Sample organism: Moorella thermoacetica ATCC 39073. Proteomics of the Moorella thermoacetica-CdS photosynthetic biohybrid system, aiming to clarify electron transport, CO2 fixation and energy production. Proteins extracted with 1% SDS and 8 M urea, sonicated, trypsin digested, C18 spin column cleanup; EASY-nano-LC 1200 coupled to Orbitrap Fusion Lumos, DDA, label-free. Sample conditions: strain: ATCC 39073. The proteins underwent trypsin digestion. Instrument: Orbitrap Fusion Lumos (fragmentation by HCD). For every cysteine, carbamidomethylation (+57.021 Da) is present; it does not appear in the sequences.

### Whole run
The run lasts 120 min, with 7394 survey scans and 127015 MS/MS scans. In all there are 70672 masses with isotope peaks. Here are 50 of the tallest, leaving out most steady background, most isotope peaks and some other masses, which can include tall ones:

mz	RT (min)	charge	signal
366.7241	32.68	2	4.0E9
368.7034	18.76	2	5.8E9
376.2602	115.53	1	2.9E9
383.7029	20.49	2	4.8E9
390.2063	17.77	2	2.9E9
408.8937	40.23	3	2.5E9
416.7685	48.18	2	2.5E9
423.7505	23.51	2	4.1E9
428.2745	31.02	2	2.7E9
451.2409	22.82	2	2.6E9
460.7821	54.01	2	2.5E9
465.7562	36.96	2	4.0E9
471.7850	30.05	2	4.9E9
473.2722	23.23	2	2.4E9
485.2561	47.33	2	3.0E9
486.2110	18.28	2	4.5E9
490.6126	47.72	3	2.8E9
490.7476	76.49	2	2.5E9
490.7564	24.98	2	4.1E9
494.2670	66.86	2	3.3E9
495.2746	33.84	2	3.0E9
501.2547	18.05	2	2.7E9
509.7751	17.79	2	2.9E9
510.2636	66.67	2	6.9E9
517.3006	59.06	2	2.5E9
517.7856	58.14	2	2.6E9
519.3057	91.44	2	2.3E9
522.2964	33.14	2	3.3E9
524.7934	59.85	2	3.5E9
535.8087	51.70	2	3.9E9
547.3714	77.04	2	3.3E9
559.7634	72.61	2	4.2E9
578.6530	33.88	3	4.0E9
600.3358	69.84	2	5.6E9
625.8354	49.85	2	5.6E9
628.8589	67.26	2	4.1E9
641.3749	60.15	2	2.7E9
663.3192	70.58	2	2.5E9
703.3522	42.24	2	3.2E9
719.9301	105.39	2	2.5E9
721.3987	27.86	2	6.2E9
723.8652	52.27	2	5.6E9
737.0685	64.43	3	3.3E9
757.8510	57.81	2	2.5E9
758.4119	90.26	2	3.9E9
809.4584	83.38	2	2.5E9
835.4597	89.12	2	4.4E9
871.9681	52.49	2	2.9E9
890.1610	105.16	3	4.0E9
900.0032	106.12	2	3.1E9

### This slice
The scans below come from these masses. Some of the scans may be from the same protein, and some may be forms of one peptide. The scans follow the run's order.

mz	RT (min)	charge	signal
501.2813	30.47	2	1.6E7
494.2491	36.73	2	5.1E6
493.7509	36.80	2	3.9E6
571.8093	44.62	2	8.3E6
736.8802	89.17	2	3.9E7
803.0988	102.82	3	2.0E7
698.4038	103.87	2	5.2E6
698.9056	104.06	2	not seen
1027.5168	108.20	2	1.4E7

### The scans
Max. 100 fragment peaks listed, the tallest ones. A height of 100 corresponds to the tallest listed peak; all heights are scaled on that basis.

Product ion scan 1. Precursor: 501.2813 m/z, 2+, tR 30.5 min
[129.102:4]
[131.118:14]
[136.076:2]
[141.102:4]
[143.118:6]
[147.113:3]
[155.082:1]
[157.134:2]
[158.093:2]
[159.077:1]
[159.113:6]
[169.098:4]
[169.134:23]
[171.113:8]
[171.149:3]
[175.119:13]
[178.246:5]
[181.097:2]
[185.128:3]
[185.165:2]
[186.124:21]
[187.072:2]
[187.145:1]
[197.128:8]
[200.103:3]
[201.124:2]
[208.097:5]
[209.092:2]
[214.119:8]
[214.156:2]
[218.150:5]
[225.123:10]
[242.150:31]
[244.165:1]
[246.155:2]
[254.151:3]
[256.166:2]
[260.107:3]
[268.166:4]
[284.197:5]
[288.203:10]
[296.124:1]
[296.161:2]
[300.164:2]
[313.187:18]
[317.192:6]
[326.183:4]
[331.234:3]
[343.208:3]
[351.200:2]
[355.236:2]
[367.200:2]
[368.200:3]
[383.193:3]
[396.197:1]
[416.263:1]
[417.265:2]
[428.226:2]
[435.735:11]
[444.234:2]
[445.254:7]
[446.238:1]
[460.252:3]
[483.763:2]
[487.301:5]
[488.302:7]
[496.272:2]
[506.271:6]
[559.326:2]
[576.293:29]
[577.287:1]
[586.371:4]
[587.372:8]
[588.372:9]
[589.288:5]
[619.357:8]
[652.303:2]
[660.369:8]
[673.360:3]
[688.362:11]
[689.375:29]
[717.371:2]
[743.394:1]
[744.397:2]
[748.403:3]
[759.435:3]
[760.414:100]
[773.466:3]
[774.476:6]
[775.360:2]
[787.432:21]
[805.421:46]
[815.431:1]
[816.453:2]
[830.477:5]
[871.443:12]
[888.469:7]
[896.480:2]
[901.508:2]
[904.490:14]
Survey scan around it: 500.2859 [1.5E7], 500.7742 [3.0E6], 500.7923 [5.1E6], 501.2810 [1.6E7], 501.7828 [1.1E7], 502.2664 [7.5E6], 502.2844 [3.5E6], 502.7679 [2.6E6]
Peptide candidates:
1. LQAIMQAAR: confident, 99%
Fragment ions:
y1-NH3+	158.093
y1+	175.119
a2+	214.156
b2-NH3+	225.123
b2+	242.150
y2+	246.155
b3-NH3+	296.161
y3-NH3+	300.164
b3+	313.187
y3+	317.192
y4-NH3+	428.226
y4+	445.254
y5+	576.293
y6+	689.375
y7-NH3+	743.394
y7+	760.414
y8-NH3+	871.443
y8+	888.469

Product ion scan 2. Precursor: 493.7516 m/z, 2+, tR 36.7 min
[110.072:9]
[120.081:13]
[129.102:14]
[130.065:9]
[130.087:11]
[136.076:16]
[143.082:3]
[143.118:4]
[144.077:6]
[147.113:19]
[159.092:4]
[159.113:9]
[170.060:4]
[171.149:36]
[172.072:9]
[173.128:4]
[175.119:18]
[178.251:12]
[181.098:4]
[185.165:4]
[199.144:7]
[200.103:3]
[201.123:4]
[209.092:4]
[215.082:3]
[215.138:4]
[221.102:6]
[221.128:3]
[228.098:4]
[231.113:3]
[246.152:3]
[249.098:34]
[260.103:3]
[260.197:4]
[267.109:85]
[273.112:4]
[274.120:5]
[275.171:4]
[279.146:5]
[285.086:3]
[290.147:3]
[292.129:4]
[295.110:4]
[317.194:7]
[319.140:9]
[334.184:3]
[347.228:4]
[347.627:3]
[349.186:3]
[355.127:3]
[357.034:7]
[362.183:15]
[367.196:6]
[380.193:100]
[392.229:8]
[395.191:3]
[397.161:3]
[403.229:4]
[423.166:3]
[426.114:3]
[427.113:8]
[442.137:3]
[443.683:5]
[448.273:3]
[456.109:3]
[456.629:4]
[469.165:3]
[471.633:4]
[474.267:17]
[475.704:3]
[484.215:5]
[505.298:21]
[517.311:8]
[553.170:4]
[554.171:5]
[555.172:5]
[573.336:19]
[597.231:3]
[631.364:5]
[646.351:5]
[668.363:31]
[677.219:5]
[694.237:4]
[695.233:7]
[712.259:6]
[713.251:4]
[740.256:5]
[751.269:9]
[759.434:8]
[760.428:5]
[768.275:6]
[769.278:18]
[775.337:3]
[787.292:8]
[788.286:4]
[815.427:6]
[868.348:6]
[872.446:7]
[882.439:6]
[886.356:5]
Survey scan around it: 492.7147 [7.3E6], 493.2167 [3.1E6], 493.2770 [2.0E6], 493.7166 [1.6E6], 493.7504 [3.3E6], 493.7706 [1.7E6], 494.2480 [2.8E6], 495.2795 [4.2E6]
Peptide candidates:
1. NGFYGTSIK: confident, 99%
Fragment ions:
immonium F	120.081
y1-H2O+	129.102
y1-NH3+	130.087
immonium Y	136.076
a2+	144.077
y1+	147.113
b2+	172.072
y2+	260.197
b3+	319.140
y3+	347.228
y4+	448.273
y5+	505.298
y6+	668.363
y7+	815.427
y8+	872.446
Likely also present: EPSVVALDR/2 at m/z 493.27, with y1+ 175.119, y2+ 290.147, y3+ 403.229, y4+ 474.267, y5+ 573.336, y7+ 759.434

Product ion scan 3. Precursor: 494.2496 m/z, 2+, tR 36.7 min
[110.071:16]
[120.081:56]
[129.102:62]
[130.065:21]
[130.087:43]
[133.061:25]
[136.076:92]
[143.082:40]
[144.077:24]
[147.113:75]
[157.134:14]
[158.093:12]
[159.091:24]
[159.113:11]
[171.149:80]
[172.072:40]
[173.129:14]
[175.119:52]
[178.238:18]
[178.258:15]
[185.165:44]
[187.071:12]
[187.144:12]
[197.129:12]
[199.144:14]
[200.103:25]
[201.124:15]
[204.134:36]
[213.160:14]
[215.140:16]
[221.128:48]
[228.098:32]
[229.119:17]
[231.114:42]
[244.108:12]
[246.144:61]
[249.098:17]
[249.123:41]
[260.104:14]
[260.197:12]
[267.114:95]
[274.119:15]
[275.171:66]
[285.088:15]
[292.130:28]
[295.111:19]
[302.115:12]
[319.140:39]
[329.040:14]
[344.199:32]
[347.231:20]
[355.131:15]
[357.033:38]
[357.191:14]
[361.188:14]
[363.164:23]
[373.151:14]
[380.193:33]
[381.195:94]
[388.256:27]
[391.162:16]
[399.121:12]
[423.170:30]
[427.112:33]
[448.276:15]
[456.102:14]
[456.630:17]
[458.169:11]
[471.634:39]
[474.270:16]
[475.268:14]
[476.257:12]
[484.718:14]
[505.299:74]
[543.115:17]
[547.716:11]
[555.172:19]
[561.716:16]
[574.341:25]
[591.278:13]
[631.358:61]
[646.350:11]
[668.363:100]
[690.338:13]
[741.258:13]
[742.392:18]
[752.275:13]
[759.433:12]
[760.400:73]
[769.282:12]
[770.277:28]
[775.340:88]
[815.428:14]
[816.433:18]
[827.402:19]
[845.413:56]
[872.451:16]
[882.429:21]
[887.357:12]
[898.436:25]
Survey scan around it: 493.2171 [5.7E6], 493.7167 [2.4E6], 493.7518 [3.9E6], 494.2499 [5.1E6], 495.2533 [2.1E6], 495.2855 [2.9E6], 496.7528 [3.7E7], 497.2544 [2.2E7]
Peptide candidates:
1. NGFYGTSIK picked at isotope +1: fairly confident, 90%
Fragment ions:
immonium F	120.081
y1-H2O+	129.102
y1-NH3+	130.087
immonium Y	136.076
a2+	144.077
y1+	147.113
b2+	172.072
y2+	260.197
b3-NH3+	302.115
b3+	319.140
y3+	347.231
y4+	448.276
y5+	505.299
y6+	668.363
y7+	815.428
y7+ isotope	816.433
y8+	872.451

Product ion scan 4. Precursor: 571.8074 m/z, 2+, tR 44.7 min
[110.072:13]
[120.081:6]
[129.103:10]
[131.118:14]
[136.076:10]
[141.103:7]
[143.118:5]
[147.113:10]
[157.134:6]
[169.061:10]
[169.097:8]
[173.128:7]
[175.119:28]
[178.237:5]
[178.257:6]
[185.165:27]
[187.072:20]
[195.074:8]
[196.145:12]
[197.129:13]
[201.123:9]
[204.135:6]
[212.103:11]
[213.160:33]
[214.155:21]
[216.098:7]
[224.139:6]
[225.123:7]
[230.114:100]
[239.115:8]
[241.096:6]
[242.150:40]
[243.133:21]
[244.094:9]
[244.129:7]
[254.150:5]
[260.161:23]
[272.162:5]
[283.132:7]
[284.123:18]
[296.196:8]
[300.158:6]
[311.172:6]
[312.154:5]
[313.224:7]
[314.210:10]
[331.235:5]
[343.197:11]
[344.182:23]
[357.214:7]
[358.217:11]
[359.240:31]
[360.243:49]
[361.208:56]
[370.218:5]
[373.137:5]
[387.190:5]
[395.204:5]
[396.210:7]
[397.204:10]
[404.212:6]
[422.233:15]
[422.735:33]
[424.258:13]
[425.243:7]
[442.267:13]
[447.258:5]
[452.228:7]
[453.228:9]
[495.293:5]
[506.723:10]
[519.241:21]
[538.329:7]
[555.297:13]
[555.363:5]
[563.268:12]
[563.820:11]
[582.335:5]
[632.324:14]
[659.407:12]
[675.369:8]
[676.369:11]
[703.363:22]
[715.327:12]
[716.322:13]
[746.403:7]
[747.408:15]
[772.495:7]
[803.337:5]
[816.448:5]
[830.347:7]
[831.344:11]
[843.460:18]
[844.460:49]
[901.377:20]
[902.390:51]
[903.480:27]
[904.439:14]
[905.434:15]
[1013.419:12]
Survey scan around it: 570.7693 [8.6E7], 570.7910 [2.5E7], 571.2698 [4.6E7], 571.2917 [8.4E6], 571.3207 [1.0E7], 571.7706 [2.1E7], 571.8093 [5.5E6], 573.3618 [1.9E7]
Peptide candidates:
1. EGIPADLTAAGK: fairly confident, 90%
Fragment ions:
y1-H2O+	129.103
y1+	147.113
b2-H2O+	169.061
b2+	187.072
y2+	204.135
a3+	272.162
b3+	300.158
b4+	397.204
y9++	422.233
y5+	447.258
y7+	675.369
y8+	746.403
y9+	843.460

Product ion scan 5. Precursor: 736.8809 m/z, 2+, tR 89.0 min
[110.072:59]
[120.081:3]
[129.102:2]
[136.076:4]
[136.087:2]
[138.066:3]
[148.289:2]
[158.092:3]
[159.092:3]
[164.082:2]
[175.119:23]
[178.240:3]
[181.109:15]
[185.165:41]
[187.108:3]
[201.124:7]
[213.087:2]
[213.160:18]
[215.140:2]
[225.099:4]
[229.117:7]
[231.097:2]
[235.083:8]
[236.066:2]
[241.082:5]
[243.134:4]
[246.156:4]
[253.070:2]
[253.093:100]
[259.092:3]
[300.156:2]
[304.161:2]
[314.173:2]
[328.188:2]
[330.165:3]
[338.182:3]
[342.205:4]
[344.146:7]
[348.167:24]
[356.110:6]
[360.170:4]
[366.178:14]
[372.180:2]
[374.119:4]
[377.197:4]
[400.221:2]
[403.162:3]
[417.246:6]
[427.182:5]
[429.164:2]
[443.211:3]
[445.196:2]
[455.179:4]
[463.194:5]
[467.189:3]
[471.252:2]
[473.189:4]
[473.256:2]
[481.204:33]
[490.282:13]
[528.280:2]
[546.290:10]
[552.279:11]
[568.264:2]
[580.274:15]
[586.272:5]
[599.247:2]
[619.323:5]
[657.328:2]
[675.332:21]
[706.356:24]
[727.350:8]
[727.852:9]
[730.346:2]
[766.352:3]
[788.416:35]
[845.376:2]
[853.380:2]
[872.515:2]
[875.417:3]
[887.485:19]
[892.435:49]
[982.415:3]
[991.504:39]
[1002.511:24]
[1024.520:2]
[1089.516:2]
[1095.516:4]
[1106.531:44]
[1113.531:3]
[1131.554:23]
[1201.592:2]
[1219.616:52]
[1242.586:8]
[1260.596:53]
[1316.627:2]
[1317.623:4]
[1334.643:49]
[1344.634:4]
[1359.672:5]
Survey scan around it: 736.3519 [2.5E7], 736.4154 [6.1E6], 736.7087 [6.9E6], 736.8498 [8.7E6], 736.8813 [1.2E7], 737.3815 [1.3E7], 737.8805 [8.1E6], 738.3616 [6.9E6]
Peptide candidates:
1. LVEEDVLEEIER: confident, 99%
Fragment ions:
y1-NH3+	158.092
y1+	175.119
a2+	185.165
b2+	213.160
y2+	304.161
int. DVL	328.188
b3+	342.205
int. EDV	344.146
int. EED-H2O	356.110
int. LEE	372.180
int. EED	374.119
y3-NH3+	400.221
y3+	417.246
int. VEED	473.189
y4-H2O+	528.280
y4+	546.290
b5-H2O+	568.264
b5+	586.272
y5-H2O+	657.328
y5+	675.332
y6+	788.416
y7+	887.485
y8+	1002.511
y9+	1131.554
y10-H2O+	1242.586
y10+	1260.596
y11+	1359.672
Likely also present: HDIDVWSELMAR/2 at m/z 736.35, with y2+ 246.156, b2+ 253.093, b3+ 366.178, y3+ 377.197, b4+ 481.204, y4+ 490.282, b5+ 580.274, y5+ 619.323, y6+ 706.356, b6+ 766.352, b7+ 853.380, y7+ 892.435, y8+ 991.504, b9+ 1095.516, y9+ 1106.531, y10+ 1219.616, y11+ 1334.643

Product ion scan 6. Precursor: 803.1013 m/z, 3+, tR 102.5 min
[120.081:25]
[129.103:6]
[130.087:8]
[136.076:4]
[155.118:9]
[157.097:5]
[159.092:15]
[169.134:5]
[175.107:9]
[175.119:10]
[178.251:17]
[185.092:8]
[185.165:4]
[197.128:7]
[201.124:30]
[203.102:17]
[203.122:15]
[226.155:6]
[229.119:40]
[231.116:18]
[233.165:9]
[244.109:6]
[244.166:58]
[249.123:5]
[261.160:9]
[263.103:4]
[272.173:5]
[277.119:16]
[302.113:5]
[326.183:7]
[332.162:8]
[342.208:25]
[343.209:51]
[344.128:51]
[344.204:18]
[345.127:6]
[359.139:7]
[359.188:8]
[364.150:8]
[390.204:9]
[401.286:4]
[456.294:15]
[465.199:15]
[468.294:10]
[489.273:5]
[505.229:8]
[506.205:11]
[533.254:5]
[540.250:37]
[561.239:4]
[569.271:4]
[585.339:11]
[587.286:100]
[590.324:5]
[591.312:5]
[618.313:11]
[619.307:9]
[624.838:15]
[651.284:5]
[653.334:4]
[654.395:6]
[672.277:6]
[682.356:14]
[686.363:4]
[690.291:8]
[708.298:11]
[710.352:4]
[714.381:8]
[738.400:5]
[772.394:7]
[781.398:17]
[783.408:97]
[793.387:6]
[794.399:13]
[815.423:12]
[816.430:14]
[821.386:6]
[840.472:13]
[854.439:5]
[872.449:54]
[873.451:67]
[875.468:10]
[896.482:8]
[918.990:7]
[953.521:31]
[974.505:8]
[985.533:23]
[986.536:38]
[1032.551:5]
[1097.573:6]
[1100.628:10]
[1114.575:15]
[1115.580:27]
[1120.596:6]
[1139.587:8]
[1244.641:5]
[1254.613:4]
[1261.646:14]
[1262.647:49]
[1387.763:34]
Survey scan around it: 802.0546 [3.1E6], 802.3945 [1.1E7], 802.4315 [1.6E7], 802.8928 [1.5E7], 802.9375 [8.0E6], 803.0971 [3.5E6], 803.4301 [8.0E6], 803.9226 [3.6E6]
Peptide candidates:
1. VMLVQSPAGHPAVAEQLYDLLR: fairly confident, 90%
Fragment ions:
immonium Y	136.076
y1+	175.119
a2+	203.122
b2+	231.116
b3+	344.204
y3+	401.286
b7-NH3+	738.400
y16++	875.468
y17++	918.990
y18-NH3++	974.505
y19++	1032.551
y9+	1120.596
y12+	1387.763
Likely also present: DLIFEIGTEEIPAR/2 at m/z 801.92, with b2+ 229.119, y3+ 343.209, y4+ 456.294, b4+ 489.273, y5+ 585.339, b5+ 618.313, y6+ 714.381, y7+ 815.423, y8+ 872.449, y9+ 985.533, y10+ 1114.575, y11+ 1261.646

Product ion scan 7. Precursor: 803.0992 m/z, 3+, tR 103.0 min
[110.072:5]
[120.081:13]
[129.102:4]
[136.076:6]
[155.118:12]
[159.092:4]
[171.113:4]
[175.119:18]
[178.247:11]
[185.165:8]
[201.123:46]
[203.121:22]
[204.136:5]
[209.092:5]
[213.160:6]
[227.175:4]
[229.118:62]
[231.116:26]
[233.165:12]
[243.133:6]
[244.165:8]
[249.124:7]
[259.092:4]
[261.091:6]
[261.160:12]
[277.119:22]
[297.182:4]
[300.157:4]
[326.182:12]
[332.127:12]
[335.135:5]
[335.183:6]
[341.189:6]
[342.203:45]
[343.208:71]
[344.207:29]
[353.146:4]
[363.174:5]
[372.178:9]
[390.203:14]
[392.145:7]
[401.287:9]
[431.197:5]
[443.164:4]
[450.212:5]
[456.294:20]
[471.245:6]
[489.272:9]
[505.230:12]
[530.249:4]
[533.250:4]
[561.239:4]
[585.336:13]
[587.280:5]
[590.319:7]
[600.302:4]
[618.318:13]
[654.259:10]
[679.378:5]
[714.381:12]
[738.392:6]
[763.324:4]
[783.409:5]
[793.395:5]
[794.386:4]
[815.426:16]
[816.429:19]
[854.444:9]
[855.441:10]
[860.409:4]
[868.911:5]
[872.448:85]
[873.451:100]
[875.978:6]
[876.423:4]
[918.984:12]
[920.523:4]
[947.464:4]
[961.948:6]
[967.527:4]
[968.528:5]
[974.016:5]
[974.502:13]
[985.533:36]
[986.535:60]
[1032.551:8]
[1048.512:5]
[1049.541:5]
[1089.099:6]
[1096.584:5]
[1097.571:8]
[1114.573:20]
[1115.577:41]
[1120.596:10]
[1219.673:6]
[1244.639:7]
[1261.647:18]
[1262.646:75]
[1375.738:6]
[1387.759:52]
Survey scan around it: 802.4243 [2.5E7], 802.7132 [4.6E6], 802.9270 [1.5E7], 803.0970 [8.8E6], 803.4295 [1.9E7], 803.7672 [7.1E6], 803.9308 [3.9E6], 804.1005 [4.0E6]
Same precursor as scan 6 and at about the same time. The peaks in common include that scan's b2+, y1+, y3+, y9+, y12+, y17++ and y19++.
Peptide candidates:
1. VMLVQSPAGHPAVAEQLYDLLR: fairly confident, 90%
Fragment ions:
immonium H	110.072
immonium Y	136.076
y1+	175.119
a2+	203.121
b2+	231.116
y3+	401.287
y5+	679.378
b7-NH3+	738.392
y17++	918.984
y7+	920.523
y18-H2O++	974.016
y18-NH3++	974.502
y19++	1032.551
y20++	1089.099
y9+	1120.596
y10+	1219.673
y12+	1387.759
Likely also present: DLIFEIGTEEIPAR/2 at m/z 801.92, with b2+ 229.118, b3+ 342.203, y3+ 343.208, y4+ 456.294, b4+ 489.272, y5+ 585.336, b5+ 618.318, y6+ 714.381, y7+ 815.426, y8+ 872.448, y9+ 985.533, y10+ 1114.573, y11+ 1261.647

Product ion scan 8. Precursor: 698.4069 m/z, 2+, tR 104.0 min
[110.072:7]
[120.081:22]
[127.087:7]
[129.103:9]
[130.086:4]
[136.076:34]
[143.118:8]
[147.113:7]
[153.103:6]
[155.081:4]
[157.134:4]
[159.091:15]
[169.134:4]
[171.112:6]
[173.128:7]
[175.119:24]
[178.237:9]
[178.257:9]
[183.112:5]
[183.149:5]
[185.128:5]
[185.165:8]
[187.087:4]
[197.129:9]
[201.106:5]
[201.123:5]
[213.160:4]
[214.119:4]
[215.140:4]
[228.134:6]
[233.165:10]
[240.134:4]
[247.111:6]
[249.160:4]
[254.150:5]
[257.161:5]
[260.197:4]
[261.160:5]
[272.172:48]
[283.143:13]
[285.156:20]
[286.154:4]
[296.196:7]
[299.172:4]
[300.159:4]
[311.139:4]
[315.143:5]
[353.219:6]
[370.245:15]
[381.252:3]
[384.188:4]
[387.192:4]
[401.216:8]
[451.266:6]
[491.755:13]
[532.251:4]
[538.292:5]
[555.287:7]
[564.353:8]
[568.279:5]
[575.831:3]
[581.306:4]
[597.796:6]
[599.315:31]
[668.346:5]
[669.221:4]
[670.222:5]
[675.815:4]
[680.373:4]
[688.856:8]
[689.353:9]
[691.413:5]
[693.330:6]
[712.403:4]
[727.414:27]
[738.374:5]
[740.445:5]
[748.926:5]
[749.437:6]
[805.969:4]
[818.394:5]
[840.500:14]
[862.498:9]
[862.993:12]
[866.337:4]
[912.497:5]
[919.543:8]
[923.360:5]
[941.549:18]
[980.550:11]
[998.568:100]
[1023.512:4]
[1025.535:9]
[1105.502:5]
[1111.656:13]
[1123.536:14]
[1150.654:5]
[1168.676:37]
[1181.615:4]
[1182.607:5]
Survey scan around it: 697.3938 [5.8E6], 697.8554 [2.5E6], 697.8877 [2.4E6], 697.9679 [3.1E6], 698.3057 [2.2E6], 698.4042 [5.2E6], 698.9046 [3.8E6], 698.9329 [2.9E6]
Peptide candidates:
1. AGVGIGTIYLYLR: confident, 99%
Fragment ions:
immonium Y	136.076
y1+	175.119
int. GVG	214.119
b3+	228.134
a4+	257.161
b4+	285.156
y3+	451.266
y4+	564.353
y10-H2O++	575.831
y5+	727.414
y6+	840.500
y7+	941.549
y8-H2O+	980.550
y8+	998.568
y9+	1111.656
y10-H2O+	1150.654
y10+	1168.676

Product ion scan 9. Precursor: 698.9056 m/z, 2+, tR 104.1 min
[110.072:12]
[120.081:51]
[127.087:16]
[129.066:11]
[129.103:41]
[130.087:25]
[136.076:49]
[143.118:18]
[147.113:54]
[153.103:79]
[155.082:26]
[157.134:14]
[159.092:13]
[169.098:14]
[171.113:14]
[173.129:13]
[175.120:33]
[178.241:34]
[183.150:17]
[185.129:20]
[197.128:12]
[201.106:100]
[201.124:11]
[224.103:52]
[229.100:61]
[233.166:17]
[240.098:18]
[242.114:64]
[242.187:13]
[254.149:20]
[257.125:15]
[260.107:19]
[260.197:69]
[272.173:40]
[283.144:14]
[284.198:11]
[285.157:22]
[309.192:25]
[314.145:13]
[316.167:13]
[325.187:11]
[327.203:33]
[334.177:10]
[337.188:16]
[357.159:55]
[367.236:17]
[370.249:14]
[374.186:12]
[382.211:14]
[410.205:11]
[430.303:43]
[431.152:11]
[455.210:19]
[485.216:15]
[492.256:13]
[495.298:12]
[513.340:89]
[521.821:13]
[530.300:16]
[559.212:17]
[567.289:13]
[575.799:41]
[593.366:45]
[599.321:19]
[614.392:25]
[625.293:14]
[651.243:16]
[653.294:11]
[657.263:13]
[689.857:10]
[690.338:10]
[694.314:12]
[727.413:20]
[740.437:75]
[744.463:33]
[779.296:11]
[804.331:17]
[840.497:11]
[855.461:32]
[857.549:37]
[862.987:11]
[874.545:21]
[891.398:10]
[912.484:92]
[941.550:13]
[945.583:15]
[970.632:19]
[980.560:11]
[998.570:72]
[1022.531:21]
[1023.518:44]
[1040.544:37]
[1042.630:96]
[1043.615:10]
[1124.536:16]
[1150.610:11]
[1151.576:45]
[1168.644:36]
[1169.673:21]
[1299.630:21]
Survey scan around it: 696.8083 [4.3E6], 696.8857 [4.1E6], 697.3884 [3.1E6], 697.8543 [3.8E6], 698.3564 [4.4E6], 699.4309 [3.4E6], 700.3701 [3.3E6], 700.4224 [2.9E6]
Peptide candidates:
1. AGVGIGTIYLYLR picked at isotope +1: fairly confident, 90%
Fragment ions:
b2+	129.066
immonium Y	136.076
y1+	175.120
b4+	285.157
y5+	727.413
y6+	840.497
y7+	941.550
y8-H2O+	980.560
y8+	998.570

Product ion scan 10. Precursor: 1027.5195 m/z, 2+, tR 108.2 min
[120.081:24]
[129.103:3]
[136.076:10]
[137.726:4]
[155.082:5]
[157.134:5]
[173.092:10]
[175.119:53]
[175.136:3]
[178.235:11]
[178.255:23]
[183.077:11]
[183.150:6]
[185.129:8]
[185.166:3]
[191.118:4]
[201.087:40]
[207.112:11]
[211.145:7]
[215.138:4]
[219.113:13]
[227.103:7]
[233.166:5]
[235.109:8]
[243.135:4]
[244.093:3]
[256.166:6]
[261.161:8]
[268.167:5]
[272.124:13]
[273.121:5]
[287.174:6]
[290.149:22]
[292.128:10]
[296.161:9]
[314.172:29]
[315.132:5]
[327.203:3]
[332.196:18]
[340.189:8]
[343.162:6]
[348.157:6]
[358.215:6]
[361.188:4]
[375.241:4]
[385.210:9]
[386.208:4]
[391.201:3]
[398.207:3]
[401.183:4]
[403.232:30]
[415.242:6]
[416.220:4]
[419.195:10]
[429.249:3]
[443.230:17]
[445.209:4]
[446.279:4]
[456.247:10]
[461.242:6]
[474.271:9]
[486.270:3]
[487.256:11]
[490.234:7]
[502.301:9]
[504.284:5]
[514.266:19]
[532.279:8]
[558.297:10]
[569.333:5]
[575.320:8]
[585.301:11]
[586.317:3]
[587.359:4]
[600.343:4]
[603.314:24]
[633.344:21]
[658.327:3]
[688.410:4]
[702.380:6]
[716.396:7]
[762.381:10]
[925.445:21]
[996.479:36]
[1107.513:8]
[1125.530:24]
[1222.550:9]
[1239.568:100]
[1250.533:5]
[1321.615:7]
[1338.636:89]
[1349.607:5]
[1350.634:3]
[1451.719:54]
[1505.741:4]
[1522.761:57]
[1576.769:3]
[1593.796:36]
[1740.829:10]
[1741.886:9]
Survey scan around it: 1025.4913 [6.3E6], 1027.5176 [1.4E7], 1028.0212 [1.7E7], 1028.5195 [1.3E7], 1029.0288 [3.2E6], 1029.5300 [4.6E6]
Peptide candidates:
1. EALFAALVNEAYEMVLDR: confident, 99%
Fragment ions:
immonium F	120.081
immonium Y	136.076
int. AL-CO	157.134
a2+	173.092
y1+	175.119
b2-H2O+	183.077
int. AL	185.129
int. FA-CO	191.118
b2+	201.087
int. AY-CO	207.112
int. FA	219.113
int. LF-CO	233.166
int. AY	235.109
int. NE	244.093
int. AAL	256.166
int. LF	261.161
y2-NH3+	273.121
y2+	290.149
b3-H2O+	296.161
b3+	314.172
int. NEA	315.132
int. LVN	327.203
int. ALF	332.196
int. VNE	343.162
y3-NH3+	386.208
y3+	403.232
b4-H2O+	443.230
int. LVNE	456.247
b4+	461.242
y4+	502.301
a5+	504.284
b5-H2O+	514.266
b5+	532.279
a6+	575.320
b6-H2O+	585.301
b6+	603.314
y5+	633.344
b7+	716.396
y6+	762.381
y7+	925.445
y8+	996.479
y9-H2O+	1107.513
y9+	1125.530
y10-NH3+	1222.550
y10+	1239.568
y11-NH3+	1321.615
y11+	1338.636
y12+	1451.719
y13-NH3+	1505.741
y13+	1522.761
y14-NH3+	1576.769
y14+	1593.796

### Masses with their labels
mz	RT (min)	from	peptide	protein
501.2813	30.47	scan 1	LQAIMQAAR	Transcriptional regulator, TetR family (Q2RHE1)
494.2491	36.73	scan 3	NGFYGTSIK picked at isotope +1	Transcriptional regulator, TetR family (Q2RHE1)
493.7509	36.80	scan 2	NGFYGTSIK	Transcriptional regulator, TetR family (Q2RHE1)
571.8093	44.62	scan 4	EGIPADLTAAGK	Transcriptional regulator, TetR family (Q2RHE1)
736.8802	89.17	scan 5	LVEEDVLEEIER	Transcriptional regulator, TetR family (Q2RHE1)
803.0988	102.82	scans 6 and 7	VMLVQSPAGHPAVAEQLYDLLR	Transcriptional regulator, TetR family (Q2RHE1)
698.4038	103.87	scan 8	AGVGIGTIYLYLR	Transcriptional regulator, TetR family (Q2RHE1)
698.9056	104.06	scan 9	AGVGIGTIYLYLR picked at isotope +1	Transcriptional regulator, TetR family (Q2RHE1)
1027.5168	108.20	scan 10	EALFAALVNEAYEMVLDR	Transcriptional regulator, TetR family (Q2RHE1)

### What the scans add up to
- Scans 1, 2, 3, 4, 5, 6, 7, 8, 9 and 10: 7 peptides of Transcriptional regulator, TetR family (Moth_1848, Q2RHE1). These scans cover residues 17-25, 31-39, 45-57, 60-77, 112-133, 138-149 and 178-189 of its 210 residues.